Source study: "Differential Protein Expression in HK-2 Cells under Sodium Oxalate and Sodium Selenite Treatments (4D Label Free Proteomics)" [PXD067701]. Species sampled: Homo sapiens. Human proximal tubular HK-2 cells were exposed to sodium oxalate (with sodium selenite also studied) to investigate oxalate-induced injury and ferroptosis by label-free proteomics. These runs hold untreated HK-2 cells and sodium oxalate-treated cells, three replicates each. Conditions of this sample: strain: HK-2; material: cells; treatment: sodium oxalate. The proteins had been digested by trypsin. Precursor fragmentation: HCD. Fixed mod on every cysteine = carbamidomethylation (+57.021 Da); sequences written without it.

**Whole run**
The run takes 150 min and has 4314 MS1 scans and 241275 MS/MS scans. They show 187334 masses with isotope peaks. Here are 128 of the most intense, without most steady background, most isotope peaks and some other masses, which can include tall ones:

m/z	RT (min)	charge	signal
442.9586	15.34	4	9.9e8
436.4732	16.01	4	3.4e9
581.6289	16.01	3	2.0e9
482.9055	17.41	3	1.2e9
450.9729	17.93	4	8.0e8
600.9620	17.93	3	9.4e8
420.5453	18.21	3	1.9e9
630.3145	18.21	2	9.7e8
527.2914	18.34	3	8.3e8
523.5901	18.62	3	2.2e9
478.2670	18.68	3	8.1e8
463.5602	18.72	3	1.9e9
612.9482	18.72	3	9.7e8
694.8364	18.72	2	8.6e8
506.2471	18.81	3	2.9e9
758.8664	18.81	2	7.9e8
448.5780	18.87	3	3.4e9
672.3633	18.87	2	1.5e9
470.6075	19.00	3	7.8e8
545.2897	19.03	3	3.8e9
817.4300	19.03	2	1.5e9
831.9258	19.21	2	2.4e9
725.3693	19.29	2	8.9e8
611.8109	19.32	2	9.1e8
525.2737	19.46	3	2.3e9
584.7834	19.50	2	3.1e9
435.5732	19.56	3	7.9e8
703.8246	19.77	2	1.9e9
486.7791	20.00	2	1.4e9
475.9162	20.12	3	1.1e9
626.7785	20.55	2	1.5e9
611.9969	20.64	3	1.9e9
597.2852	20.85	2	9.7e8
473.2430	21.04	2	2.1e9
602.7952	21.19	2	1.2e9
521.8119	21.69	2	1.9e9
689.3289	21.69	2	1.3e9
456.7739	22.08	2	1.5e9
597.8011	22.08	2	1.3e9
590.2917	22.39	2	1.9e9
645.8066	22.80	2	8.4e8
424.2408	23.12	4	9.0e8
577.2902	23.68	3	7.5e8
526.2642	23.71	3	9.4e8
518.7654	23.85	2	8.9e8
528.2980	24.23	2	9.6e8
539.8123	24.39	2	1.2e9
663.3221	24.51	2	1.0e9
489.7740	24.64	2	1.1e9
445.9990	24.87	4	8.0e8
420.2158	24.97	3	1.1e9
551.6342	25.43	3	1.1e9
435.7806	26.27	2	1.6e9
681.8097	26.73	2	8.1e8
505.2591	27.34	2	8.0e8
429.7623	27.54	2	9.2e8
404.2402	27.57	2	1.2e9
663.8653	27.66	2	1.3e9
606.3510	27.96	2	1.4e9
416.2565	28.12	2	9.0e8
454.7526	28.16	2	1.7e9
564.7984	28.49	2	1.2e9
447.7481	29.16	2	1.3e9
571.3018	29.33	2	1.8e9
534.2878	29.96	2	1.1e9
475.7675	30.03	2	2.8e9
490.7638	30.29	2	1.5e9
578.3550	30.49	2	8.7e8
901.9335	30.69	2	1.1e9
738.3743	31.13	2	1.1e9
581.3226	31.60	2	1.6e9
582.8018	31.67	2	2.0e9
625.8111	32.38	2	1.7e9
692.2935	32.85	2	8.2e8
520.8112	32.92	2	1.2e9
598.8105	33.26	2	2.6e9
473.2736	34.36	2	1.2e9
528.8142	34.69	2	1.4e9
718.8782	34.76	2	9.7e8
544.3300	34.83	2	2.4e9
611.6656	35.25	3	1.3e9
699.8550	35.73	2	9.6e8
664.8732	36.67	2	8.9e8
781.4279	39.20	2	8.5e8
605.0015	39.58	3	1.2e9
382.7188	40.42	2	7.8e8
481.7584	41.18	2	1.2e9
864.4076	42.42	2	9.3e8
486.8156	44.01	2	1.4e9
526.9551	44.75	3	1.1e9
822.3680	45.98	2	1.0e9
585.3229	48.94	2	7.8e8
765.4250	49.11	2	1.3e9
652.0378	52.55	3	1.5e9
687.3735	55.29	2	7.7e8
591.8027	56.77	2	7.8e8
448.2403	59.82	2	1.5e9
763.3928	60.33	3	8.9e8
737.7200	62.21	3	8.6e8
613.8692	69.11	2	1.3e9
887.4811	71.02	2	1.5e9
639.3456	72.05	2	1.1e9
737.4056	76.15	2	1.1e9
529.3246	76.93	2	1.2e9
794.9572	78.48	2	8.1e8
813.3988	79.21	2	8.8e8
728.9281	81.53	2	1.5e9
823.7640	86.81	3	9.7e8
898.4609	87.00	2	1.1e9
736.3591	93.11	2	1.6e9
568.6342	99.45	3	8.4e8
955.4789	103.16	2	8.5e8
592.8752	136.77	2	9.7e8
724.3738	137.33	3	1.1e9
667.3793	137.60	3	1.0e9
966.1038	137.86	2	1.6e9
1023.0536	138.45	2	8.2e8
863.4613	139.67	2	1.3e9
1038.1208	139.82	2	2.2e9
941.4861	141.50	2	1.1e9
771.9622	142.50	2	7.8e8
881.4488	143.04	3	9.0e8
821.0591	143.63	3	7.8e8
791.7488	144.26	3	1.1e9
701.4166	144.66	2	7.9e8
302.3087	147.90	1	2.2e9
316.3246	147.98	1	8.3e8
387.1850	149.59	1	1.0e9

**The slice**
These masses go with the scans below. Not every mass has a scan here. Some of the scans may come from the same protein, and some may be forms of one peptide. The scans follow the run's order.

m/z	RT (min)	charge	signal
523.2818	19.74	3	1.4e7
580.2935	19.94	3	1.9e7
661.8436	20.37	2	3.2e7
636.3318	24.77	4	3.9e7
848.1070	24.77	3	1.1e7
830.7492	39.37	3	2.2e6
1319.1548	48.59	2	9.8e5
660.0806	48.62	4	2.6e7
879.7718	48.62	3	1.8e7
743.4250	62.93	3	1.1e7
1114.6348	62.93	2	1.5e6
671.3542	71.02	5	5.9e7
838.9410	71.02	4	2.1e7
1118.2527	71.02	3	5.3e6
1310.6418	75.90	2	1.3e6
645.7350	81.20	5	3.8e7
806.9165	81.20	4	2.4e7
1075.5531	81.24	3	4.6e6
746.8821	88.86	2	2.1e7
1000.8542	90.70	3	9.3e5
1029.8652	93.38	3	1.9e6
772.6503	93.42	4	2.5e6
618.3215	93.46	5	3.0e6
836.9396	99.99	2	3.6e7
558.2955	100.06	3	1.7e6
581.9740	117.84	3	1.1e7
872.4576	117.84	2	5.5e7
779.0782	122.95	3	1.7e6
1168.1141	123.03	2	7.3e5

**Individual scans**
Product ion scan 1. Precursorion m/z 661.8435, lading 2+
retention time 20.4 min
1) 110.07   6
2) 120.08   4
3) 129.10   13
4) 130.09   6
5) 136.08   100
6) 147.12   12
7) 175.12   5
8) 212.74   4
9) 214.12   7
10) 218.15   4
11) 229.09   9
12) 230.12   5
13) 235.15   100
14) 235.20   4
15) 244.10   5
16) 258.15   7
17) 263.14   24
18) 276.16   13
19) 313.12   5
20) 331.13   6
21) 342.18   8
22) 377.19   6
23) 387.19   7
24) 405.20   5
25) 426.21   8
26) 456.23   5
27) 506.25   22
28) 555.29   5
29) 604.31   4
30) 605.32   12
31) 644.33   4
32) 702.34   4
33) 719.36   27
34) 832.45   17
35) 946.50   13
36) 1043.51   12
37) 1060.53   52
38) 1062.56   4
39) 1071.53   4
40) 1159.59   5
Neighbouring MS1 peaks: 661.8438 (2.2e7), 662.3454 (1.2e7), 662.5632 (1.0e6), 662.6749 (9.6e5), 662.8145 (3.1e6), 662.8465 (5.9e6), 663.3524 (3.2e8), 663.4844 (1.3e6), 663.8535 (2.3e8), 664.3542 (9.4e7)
Marked peaks: 147.12 y1 +K, 276.16 y2 +E, 405.20 y3 +E, 506.25 y4 +T, 605.32 y5 +V, 719.36 y6 +N, 832.45 y7 +L, 946.50 y8 +N, 1060.53 y9 +N, 1159.59 y10 +V, 263.14 b2 +YV, 377.19 b3 +N, 604.31 b5 +NL, 129.10 y1-18, 130.09 y1-17, 258.15 y2-18, 387.19 y3-18, 702.34 y6-17, 1043.51 y9-17, 235.15 a2, 214.12 internal VN, 229.09 internal NN, 342.18 internal NNL, 456.23 internal NNLN, 136.08 Imm-Y
Candidate: YVNNLNVTEEK, probability 99%
Protein: Superoxide dismutase [Mn], mitochondrial (SOD2, P04179)

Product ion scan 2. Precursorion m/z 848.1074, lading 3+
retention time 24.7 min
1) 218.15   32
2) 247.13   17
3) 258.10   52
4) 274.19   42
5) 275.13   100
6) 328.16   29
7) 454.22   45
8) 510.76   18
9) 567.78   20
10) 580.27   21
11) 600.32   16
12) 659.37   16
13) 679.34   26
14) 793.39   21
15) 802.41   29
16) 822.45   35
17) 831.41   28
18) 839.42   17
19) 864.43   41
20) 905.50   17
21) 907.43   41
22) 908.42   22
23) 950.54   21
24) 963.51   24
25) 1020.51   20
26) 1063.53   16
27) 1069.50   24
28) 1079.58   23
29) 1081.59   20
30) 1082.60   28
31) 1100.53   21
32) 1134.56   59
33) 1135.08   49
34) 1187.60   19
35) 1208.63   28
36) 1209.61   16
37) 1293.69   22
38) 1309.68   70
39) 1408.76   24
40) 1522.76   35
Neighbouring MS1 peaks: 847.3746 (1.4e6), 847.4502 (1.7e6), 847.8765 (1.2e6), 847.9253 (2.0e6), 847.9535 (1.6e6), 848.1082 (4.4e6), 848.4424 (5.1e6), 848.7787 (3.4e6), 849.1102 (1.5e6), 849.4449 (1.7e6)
Marked peaks: 218.15 y2 +AK, 822.45 y7, 950.54 y8 +K, 1079.58 y9 +E, 1208.63 y10 +E, 1309.68 y11 +T, 1408.76 y12 +V, 275.13 b2 +HH, 580.27 b5 +AAY, 679.34 b6 +V, 793.39 b7 +N, 907.43 b8 +N, 454.22 b8^2, 1020.51 b9 +L, 510.76 b9^2, 1134.56 b10 +N, 567.78 b10^2, 328.16 b3-18, 247.13 a2
Candidate: HHAAYVNNLNVTEEKYQEALAK, probability 99%
Protein: Superoxide dismutase [Mn], mitochondrial (SOD2, P04179)

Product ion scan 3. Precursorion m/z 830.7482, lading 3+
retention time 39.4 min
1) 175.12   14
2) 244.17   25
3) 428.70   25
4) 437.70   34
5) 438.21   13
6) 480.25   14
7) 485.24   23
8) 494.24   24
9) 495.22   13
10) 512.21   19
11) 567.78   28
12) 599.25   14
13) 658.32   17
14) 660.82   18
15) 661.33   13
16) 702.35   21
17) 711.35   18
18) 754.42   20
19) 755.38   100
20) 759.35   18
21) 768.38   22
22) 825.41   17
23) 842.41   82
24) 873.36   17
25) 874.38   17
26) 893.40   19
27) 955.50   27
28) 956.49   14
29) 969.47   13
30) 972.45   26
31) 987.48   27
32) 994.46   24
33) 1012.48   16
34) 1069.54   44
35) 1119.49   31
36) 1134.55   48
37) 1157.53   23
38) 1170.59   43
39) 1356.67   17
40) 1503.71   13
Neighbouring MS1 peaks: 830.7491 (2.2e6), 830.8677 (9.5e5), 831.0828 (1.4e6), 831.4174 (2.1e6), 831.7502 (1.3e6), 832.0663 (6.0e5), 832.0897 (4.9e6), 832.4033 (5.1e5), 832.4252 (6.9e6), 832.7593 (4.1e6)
Marked peaks: 244.17 y2 +PK, 658.32 y7, 755.38 y8 +P, 842.41 y9 +S, 955.50 y10 +L, 1069.54 y11 +N, 1170.59 y12 +T, 1356.67 y13 +W, 437.70 b9^2, 987.48 b10 +I, 494.24 b10^2, 1134.55 b11 +F, 567.78 b11^2, 660.82 b12^2 +W, 711.35 b13^2 +T, 768.38 b14^2 +N, 428.70 b9-18^2, 969.47 b10-18, 485.24 b10-18^2, 702.35 b13-18^2, 759.35 b14-18^2, 512.21 internal PNGGGE
Candidate: NGGGHINHSIFWTNLSPNGGGEPK, probability 90%
Protein: Superoxide dismutase [Mn], mitochondrial (SOD2, P04179)

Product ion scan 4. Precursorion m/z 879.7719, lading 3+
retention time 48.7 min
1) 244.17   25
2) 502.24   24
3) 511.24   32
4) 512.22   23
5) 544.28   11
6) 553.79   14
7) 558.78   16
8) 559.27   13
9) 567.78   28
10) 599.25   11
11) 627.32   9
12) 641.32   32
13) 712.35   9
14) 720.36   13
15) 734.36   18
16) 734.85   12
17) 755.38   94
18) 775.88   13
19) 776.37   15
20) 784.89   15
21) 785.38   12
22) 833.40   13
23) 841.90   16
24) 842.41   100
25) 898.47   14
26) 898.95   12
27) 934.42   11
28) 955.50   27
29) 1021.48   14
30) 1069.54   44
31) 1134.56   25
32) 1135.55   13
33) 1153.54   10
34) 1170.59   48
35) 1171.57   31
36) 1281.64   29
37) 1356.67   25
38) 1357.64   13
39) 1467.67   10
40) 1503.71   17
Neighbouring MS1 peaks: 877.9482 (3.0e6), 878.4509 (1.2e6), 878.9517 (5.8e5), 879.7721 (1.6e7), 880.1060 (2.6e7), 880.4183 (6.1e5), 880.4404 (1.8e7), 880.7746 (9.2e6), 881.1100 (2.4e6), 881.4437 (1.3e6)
Compared with scan 3, this peptide measures about 147.07 Da heavier. The peaks in common include that scan's y2, y8, y9, y10, y11, y12 and y13. Shifted by that mass, divided by the ion's charge: that scan's b9^2 to 511.24 (b10^2 here), b10 to 1134.56 (b11 here), b10^2 to 567.78 (b11^2 here), b11 to 1281.64 (b12 here), b11^2 to 641.32 (b12^2 here).
Marked peaks: 244.17 y2 +PK, 544.28 y6, 755.38 y8 +PN, 842.41 y9 +S, 955.50 y10 +L, 1069.54 y11 +N, 1170.59 y12 +T, 1356.67 y13 +W, 1503.71 y14 +F, 1021.48 b10, 511.24 b10^2, 1134.56 b11 +I, 567.78 b11^2, 1281.64 b12 +F, 641.32 b12^2, 734.36 b13^2 +W, 784.89 b14^2 +T, 841.90 b15^2 +N, 1153.54 y12-17, 502.24 b10-18^2, 558.78 b11-18^2, 559.27 b11-17^2, 775.88 b14-18^2, 776.37 b14-17^2, 833.40 b15-17^2, 512.22 internal PNGGGE
Candidate: FNGGGHINHSIFWTNLSPNGGGEPK, probability 90%
Protein: Superoxide dismutase [Mn], mitochondrial (SOD2, P04179)

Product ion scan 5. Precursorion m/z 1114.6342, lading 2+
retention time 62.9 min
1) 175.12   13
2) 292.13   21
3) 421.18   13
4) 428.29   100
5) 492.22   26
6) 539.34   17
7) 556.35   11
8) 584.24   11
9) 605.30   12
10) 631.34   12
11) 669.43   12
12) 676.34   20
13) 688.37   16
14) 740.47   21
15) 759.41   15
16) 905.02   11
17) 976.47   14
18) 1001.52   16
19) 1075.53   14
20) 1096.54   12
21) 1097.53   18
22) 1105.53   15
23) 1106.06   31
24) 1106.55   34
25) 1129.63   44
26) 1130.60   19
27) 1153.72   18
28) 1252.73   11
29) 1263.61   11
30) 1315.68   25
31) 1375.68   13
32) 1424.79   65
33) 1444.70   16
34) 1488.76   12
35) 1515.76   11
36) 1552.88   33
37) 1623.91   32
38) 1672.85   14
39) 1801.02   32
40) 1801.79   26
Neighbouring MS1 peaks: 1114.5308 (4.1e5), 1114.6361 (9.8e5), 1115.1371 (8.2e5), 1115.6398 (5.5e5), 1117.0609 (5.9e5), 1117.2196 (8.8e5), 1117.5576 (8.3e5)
Marked peaks: 428.29 y4, 556.35 y5 +Q, 669.43 y6 +L, 740.47 y7 +A, 1424.79 y14, 1552.88 y15 +K, 1623.91 y16 +A, 292.13 b2 +YQ, 421.18 b3 +E, 492.22 b4 +A, 605.30 b5 +L, 676.34 b6 +A, 976.47 b9 +KGD, 1075.53 b10 +V, 1375.68 b13 +TAQ, 1488.76 b14 +I
Candidate: YQEALAKGDVTAQIALQPALK, probability 99%
Protein: Superoxide dismutase [Mn], mitochondrial (SOD2, P04179)

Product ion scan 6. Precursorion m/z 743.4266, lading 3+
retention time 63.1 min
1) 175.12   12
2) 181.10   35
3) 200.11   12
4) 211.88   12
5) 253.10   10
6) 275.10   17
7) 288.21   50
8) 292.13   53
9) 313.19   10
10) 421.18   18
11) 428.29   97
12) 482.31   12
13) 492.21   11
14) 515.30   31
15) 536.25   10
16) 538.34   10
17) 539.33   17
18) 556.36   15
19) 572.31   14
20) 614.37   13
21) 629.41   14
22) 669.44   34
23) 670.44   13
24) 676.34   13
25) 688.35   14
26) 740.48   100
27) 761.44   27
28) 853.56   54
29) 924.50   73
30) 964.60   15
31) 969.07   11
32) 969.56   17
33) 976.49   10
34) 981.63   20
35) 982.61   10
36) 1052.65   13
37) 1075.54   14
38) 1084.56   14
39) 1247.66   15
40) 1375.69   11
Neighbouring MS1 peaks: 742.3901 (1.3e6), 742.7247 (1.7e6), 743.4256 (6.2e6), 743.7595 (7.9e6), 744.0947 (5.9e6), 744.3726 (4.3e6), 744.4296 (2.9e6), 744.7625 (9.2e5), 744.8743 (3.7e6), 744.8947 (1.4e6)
Same neutral mass as scan 5, at another charge and at about the same time. Recurring here: scan 5's b6, b9, b10, b13, y4, y5, y6 and y7.
Marked peaks: 428.29 y4, 556.36 y5 +Q, 669.44 y6 +L, 740.48 y7 +A, 853.56 y8 +I, 981.63 y9 +Q, 1052.65 y10 +A, 969.07 y19^2, 292.13 b2 +YQ, 421.18 b3 +E, 492.21 b4 +A, 676.34 b6 +LA, 976.49 b9 +KGD, 1075.54 b10 +V, 1247.66 b12 +TA, 1375.69 b13 +Q, 688.35 b13^2, 539.33 y5-17, 964.60 y9-17, 275.10 b2-17, 200.11 internal AQ, 313.19 internal AQI
Candidate: YQEALAKGDVTAQIALQPALK, probability 99%
Protein: Superoxide dismutase [Mn], mitochondrial (SOD2, P04179)

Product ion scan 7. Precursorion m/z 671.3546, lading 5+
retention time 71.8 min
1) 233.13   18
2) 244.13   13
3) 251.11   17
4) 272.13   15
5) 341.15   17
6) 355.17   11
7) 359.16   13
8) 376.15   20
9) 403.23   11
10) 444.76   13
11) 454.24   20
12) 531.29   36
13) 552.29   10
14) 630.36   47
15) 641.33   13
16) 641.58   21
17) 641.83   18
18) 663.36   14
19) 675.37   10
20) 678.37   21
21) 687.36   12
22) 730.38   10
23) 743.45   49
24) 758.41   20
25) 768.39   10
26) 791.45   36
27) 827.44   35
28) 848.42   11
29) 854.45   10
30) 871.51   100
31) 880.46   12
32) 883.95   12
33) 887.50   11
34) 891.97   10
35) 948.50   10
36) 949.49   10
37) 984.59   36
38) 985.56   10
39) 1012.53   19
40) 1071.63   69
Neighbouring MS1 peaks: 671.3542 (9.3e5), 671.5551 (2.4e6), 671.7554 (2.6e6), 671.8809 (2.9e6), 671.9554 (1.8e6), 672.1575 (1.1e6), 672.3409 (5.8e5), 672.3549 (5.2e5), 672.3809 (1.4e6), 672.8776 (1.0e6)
Marked peaks: 880.46 y7, 827.44 y14^2, 891.97 y15^2 +E, 948.50 y16^2 +L, 1012.53 y18^2 +GA, 675.37 y18^3, 678.37 b6, 791.45 b7 +L, 444.76 b8^2 +P, 552.29 y9-18^2, 376.15 internal PYD
Candidate: KHSLPDLPYDYGALEPHINAQIMQLHHSK, probability 90%
Protein: Superoxide dismutase [Mn], mitochondrial (SOD2, P04179)

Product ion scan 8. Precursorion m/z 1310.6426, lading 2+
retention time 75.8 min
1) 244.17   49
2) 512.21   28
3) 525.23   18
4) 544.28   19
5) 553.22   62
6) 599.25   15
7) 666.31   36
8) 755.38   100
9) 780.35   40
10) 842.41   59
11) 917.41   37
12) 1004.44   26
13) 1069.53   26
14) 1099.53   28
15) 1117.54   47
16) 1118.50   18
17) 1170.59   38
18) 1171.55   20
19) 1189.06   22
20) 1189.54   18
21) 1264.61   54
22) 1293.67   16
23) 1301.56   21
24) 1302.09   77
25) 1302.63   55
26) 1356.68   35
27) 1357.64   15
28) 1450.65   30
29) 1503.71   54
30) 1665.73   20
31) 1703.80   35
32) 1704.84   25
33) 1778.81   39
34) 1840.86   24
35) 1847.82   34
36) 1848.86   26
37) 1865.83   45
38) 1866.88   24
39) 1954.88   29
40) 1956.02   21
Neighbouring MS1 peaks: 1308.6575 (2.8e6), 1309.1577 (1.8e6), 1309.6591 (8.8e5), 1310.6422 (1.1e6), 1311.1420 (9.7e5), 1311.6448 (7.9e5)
Against scan 4, the neutral mass is about 17.02 Da lighter. Recurring here: that scan's y2, y6, y8, y9, y11, y12, y13 and y14. Moved by the same mass: that scan's b10 to 1004.44, b11 to 1117.54, b12 to 1264.61.
Marked peaks: 244.17 y2 +PK, 544.28 y6, 755.38 y8 +PN, 842.41 y9 +S, 1069.53 y11 +NL, 1170.59 y12 +T, 1356.68 y13 +W, 1503.71 y14 +F, 1840.86 y17 +HSI, 553.22 b6, 666.31 b7 +I, 780.35 b8 +N, 917.41 b9 +H, 1004.44 b10 +S, 1117.54 b11 +I, 1264.61 b12 +F, 1450.65 b13 +W, 1665.73 b15 +TN, 1778.81 b16 +L, 1189.06 b23^2, 1099.53 b11-18, 1848.86 b17-17, 525.23 a6, 1302.09 parent-17^2, 512.21 internal PNGGGE
Candidate: FN(-nh3)GGGHINHSIFWTNLSPNGGGEPK, probability 65%; alternatively other, probability 35%
Protein: Superoxide dismutase [Mn], mitochondrial (SOD2, P04179), if the peptide is right

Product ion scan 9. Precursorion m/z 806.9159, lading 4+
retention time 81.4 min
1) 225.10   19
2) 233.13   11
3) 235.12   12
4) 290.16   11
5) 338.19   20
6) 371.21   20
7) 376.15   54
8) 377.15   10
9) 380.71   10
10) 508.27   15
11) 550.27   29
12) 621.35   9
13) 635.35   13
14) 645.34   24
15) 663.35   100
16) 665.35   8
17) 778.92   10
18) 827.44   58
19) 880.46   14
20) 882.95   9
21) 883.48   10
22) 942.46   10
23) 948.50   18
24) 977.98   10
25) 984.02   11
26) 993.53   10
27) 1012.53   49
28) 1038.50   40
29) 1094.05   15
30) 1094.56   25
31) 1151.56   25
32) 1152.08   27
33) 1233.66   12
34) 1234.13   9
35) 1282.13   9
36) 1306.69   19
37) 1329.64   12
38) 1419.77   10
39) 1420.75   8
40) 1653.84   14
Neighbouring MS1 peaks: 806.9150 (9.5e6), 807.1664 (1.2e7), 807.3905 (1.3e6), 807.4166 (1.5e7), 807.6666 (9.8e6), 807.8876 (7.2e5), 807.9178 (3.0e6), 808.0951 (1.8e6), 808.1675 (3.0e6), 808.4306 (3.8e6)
Against scan 7, the neutral mass is about 128.10 Da lighter. Recurring here: scan 7's y7, y14^2, y16^2 and y18^2. Moved by the same mass, divided by the ion's charge: scan 7's b6 to 550.27 (b5 here), b7 to 663.35 (b6 here), b8^2 to 380.71 (b7^2 here).
Marked peaks: 371.21 y3 +HSK, 508.27 y4 +H, 621.35 y5 +L, 880.46 y7 +MQ, 993.53 y8 +I, 1306.69 y11 +NAQ, 1419.77 y12 +I, 778.92 y13^2 +H, 1653.84 y14 +P, 827.44 y14^2, 948.50 y16^2 +LE, 984.02 y17^2 +A, 1012.53 y18^2 +G, 1094.05 y19^2 +Y, 1151.56 y20^2 +D, 225.10 b2 +HS, 338.19 b3 +L, 550.27 b5 +PD, 663.35 b6 +L, 380.71 b7^2 +P, 1038.50 b9 +YD, 882.95 y15-18^2, 1329.64 y23-17^2, 645.34 b6-18, 635.35 a6, 235.12 internal PH, 376.15 internal PYD, 1094.56 y19^2 M+1
Candidate: HSLPDLPYDYGALEPHINAQIMQLHHSK, probability 99%
Protein: Superoxide dismutase [Mn], mitochondrial (SOD2, P04179)

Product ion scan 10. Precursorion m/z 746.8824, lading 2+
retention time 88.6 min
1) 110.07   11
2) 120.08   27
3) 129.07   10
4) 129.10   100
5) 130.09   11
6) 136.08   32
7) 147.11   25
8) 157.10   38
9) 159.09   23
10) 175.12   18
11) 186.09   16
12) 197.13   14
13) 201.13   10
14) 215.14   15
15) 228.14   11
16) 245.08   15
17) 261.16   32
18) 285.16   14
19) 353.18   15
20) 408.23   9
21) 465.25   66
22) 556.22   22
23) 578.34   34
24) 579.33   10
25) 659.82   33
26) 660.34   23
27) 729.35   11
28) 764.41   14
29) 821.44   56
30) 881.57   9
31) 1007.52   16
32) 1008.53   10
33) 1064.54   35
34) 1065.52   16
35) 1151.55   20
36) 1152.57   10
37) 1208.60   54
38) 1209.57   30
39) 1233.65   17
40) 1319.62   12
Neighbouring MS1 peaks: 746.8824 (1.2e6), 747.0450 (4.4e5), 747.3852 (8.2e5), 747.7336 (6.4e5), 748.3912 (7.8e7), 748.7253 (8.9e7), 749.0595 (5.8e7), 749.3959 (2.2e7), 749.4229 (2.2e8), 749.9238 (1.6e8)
Marked peaks: 147.11 y1 +K, 261.16 y2 +N, 408.23 y3 +F, 465.25 y4 +G, 578.34 y5 +L, 764.41 y6 +W, 821.44 y7 +G, 1007.52 y8 +W, 1064.54 y9 +G, 1208.60 y11 +GS, 157.10 b2 +GV, 285.16 b3 +Q, 729.35 b8, 130.09 y1-17, 1319.62 y12-17, 659.82 y12-18^2, 129.10 a2, 186.09 internal QG, 228.14 internal VQ, 120.08 Imm-F, 159.09 Imm-W
Candidate: GVQGSGWGWLGFNK, probability 99%
Protein: Superoxide dismutase [Mn], mitochondrial (SOD2, P04179)

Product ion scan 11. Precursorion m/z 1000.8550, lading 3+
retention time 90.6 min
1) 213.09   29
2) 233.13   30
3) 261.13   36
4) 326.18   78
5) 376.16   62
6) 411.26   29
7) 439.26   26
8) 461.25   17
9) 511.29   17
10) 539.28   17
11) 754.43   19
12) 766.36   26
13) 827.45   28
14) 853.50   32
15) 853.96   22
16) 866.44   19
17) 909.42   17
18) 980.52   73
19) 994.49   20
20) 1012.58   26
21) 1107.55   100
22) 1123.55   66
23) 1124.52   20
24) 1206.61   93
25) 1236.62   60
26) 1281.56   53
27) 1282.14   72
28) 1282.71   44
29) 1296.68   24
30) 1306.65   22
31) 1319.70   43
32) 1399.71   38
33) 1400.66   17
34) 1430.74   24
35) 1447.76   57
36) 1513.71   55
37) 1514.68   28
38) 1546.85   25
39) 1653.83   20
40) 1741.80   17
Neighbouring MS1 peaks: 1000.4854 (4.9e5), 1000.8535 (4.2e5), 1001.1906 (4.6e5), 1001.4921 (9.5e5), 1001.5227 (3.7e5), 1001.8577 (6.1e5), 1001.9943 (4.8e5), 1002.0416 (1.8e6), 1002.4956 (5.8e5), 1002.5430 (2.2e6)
Compared with scan 9, this peptide measures about 224.09 Da lighter. The peaks in common include that scan's y14^2. Moved by the same mass: scan 9's b5 to 326.18 (b3 here), b6 to 439.26 (b4 here).
Marked peaks: 827.45 y14^2, 326.18 b3 +LPD, 439.26 b4 +L, 411.26 a4
Candidate: LPDLPYDYGALEPHINAQIMQLHHSK, probability 60%; alternatively other, probability 40%
Protein: Superoxide dismutase [Mn], mitochondrial (SOD2, P04179), if the peptide is right

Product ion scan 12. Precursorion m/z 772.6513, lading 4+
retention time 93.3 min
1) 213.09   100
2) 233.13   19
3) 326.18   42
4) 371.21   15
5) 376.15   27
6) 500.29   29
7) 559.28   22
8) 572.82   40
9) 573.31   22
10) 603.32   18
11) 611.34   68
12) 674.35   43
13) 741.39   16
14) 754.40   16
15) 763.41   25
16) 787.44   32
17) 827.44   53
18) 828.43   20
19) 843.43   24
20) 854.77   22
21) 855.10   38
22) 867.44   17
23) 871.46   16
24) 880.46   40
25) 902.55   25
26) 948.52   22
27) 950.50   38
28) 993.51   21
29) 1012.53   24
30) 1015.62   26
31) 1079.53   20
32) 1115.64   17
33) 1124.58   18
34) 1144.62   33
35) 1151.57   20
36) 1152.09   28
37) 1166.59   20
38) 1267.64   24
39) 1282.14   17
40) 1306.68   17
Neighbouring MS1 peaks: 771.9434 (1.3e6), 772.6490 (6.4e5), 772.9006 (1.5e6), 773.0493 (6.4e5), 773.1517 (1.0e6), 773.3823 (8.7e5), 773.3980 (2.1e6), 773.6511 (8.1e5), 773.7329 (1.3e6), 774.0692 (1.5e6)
Relative to scan 9, this peptide measures about 137.06 Da lighter. Recurring here: scan 9's y3, y7, y8, y11, y14^2, y16^2, y18^2 and y20^2.
Marked peaks: 371.21 y3 +HSK, 880.46 y7, 993.51 y8 +I, 1306.68 y11 +NAQ, 827.44 y14^2 +PHI, 948.52 y16^2 +LE, 1012.53 y18^2 +GA, 1151.57 y20^2 +DY, 854.77 y22^3 +PY, 1282.14 b23-17^2, 326.18 internal LPD, 376.15 internal PYD, 855.10 y22^3 M+1
Candidate: SLPDLPYDYGALEPHINAQIMQLHHSK, probability 90%
Protein: Superoxide dismutase [Mn], mitochondrial (SOD2, P04179)

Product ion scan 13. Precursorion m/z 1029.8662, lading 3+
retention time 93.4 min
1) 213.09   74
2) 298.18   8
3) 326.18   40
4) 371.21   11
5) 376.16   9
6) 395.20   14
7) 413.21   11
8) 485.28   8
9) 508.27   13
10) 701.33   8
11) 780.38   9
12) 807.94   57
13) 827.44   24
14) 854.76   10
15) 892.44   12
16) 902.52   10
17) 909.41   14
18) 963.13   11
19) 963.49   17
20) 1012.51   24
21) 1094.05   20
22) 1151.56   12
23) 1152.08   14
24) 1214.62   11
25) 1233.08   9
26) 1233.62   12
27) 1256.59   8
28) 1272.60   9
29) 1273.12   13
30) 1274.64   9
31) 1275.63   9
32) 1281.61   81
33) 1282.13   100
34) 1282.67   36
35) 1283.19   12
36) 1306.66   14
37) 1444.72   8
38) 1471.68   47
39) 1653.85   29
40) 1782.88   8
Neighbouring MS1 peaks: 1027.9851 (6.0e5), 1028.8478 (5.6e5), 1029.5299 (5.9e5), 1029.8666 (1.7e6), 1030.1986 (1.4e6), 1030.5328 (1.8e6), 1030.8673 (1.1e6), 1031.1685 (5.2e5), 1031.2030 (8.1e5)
The same neutral mass as scan 12, at another charge and at about the same time. Recurring here: scan 12's y3, y11, y14^2, y18^2 and y20^2.
Marked peaks: 371.21 y3 +HSK, 508.27 y4 +H, 1306.66 y11, 1653.85 y14 +PHI, 827.44 y14^2, 1782.88 y15 +E, 1012.51 y18^2 +GAL, 1094.05 y19^2 +Y, 1151.56 y20^2 +D, 1233.08 y21^2 +Y, 1281.61 y22^2 +P, 298.18 b3 +SLP, 413.21 b4 +D, 1272.60 y22-18^2, 1273.12 y22-17^2, 395.20 b4-18, 1282.13 b23-17^2
Candidate: SLPDLPYDYGALEPHINAQIMQLHHSK, probability 90%
Protein: Superoxide dismutase [Mn], mitochondrial (SOD2, P04179)

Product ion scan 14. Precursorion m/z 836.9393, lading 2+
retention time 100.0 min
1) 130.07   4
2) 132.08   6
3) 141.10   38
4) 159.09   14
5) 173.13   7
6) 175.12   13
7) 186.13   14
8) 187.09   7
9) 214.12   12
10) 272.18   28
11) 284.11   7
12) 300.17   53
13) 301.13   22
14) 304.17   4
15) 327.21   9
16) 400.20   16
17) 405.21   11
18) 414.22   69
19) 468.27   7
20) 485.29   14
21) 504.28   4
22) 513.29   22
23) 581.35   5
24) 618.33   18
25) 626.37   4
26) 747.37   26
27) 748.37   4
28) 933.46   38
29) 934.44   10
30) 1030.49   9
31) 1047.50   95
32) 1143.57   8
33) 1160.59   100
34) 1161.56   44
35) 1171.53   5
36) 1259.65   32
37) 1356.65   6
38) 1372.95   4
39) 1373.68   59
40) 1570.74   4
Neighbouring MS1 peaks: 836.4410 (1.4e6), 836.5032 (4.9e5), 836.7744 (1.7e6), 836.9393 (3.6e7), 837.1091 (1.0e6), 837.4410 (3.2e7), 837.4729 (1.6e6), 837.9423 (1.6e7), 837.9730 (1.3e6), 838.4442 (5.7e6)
Marked peaks: 175.12 y1 +R, 304.17 y2 +E, 405.21 y3 +T, 504.28 y4 +V, 618.33 y5 +N, 747.37 y6 +E, 933.46 y7 +W, 1047.50 y8 +N, 1160.59 y9 +I, 1259.65 y10 +V, 1373.68 y11 +N, 300.17 b2 +IW, 414.22 b3 +N, 513.29 b4 +V, 626.37 b5 +I, 1030.49 y8-17, 1143.57 y9-17, 1356.65 y11-17, 272.18 a2, 485.29 a4, 186.13 internal NV-28, 214.12 internal NV, 301.13 internal WN, 327.21 internal NVI, 159.09 Imm-W
Candidate: IWNVINWENVTER, probability 99%
Protein: Superoxide dismutase [Mn], mitochondrial (SOD2, P04179)

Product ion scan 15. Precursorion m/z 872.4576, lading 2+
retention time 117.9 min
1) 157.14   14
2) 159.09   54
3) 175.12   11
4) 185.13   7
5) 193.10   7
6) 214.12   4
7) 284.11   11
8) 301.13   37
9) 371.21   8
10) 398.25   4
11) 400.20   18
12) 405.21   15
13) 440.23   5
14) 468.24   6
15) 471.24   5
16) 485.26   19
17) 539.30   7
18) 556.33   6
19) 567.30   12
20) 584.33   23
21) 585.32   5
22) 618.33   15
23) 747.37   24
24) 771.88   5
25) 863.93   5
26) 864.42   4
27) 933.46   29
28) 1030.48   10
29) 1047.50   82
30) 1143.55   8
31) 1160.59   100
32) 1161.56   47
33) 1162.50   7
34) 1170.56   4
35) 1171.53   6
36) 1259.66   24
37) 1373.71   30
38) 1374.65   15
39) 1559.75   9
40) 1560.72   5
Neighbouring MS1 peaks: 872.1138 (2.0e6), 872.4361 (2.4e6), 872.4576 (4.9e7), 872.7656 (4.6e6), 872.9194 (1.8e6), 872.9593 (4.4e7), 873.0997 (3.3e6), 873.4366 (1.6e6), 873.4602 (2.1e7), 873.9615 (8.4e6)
Relative to scan 14, this peptide measures about 71.04 Da heavier. The peaks in common include scan 14's y3, y5, y6, y7, y8, y9, y10 and y11. Moved by the same mass: scan 14's b2 to 371.21 (b3 here), b3 to 485.26 (b4 here), b4 to 584.33 (b5 here).
Marked peaks: 175.12 y1 +R, 405.21 y3 +TE, 618.33 y5 +NV, 747.37 y6 +E, 933.46 y7 +W, 1047.50 y8 +N, 1160.59 y9 +I, 1259.66 y10 +V, 1373.71 y11 +N, 1559.75 y12 +W, 185.13 b2 +AI, 371.21 b3 +W, 485.26 b4 +N, 584.33 b5 +V, 1030.48 y8-17, 1143.55 y9-17, 771.88 y12-17^2, 567.30 b5-17, 157.14 a2, 556.33 a5, 863.93 parent-17^2, 214.12 internal NV, 301.13 internal WN, 400.20 internal WNV, 159.09 Imm-W
Candidate: AIWNVINWENVTER, probability 99%
Protein: Superoxide dismutase [Mn], mitochondrial (SOD2, P04179)

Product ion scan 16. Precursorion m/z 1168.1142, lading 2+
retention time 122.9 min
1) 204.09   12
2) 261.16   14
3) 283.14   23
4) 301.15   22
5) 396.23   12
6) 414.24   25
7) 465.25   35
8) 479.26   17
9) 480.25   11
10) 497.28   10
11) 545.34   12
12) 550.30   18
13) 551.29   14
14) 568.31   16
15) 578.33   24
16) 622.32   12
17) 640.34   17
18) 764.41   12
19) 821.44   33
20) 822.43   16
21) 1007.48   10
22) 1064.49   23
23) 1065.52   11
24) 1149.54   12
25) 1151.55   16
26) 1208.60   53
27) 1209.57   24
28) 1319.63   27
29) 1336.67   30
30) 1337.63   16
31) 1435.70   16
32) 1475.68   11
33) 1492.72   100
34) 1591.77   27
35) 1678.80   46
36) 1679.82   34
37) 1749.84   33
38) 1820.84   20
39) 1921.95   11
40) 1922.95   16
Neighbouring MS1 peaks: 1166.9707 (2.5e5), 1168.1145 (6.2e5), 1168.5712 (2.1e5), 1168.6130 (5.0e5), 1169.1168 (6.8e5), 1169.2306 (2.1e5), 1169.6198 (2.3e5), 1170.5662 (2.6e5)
Against scan 10, the neutral mass is about 842.46 Da heavier. The peaks in common include that scan's y2, y4, y5, y6, y7 and y11.
Marked peaks: 261.16 y2 +NK, 465.25 y4 +GF, 578.33 y5 +L, 764.41 y6 +W, 821.44 y7 +G, 1151.55 y10 +SGW, 1208.60 y11 +G, 1336.67 y12 +Q, 1435.70 y13 +V, 1492.72 y14 +G, 1591.77 y15 +V, 1749.84 y17 +AS, 1921.95 y19 +TA, 301.15 b2 +EK(carb), 414.24 b3 +L, 1319.63 y12-17, 1475.68 y14-17, 283.14 b2-18, 396.23 b3-18, 497.28 b4-18, 568.31 b5-18, 640.34 b6-17, 1922.95 y19 M+1
Candidate: EK(carb)LTAASVGVQGSGWGWLGFNK, probability 90%
Protein: Superoxide dismutase [Mn], mitochondrial (SOD2, P04179)

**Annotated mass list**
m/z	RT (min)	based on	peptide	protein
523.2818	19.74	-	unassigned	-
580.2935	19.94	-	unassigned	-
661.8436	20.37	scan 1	YVNNLNVTEEK	SOD2
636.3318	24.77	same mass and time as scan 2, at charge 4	HHAAYVNNLNVTEEKYQEALAK	SOD2
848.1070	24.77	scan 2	HHAAYVNNLNVTEEKYQEALAK	SOD2
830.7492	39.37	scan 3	NGGGHINHSIFWTNLSPNGGGEPK	SOD2
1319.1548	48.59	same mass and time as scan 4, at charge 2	FNGGGHINHSIFWTNLSPNGGGEPK	SOD2
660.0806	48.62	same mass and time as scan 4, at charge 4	FNGGGHINHSIFWTNLSPNGGGEPK	SOD2
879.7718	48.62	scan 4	FNGGGHINHSIFWTNLSPNGGGEPK	SOD2
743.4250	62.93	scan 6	YQEALAKGDVTAQIALQPALK	SOD2
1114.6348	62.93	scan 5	YQEALAKGDVTAQIALQPALK	SOD2
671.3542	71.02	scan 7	KHSLPDLPYDYGALEPHINAQIMQLHHSK	SOD2
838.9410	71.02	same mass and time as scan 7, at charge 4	KHSLPDLPYDYGALEPHINAQIMQLHHSK	SOD2
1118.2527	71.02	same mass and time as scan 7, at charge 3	KHSLPDLPYDYGALEPHINAQIMQLHHSK	SOD2
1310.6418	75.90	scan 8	FN(-nh3)GGGHINHSIFWTNLSPNGGGEPK (uncertain)	SOD2, if the peptide is right
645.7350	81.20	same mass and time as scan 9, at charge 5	HSLPDLPYDYGALEPHINAQIMQLHHSK	SOD2
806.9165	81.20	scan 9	HSLPDLPYDYGALEPHINAQIMQLHHSK	SOD2
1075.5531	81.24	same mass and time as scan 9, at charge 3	HSLPDLPYDYGALEPHINAQIMQLHHSK	SOD2
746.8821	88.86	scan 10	GVQGSGWGWLGFNK	SOD2
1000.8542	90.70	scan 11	LPDLPYDYGALEPHINAQIMQLHHSK (uncertain)	SOD2, if the peptide is right
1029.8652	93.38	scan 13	SLPDLPYDYGALEPHINAQIMQLHHSK	SOD2
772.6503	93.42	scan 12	SLPDLPYDYGALEPHINAQIMQLHHSK	SOD2
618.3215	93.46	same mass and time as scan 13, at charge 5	SLPDLPYDYGALEPHINAQIMQLHHSK	SOD2
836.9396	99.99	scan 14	IWNVINWENVTER	SOD2
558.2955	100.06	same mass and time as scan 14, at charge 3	IWNVINWENVTER	SOD2
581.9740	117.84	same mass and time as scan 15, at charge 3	AIWNVINWENVTER	SOD2
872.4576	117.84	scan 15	AIWNVINWENVTER	SOD2
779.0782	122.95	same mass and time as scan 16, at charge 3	EK(carb)LTAASVGVQGSGWGWLGFNK	SOD2
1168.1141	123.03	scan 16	EK(carb)LTAASVGVQGSGWGWLGFNK	SOD2

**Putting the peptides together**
- Scans 1, 2, 3, 4, 5, 6, 7, 9, 10, 12, 13, 14, 15 and 16: 12 peptides of Superoxide dismutase [Mn], mitochondrial (SOD2, P04179). These scans cover residues 25-114, 133-154 and 203-216 of its 222 residues. Scans 8 and 11 may belong here too.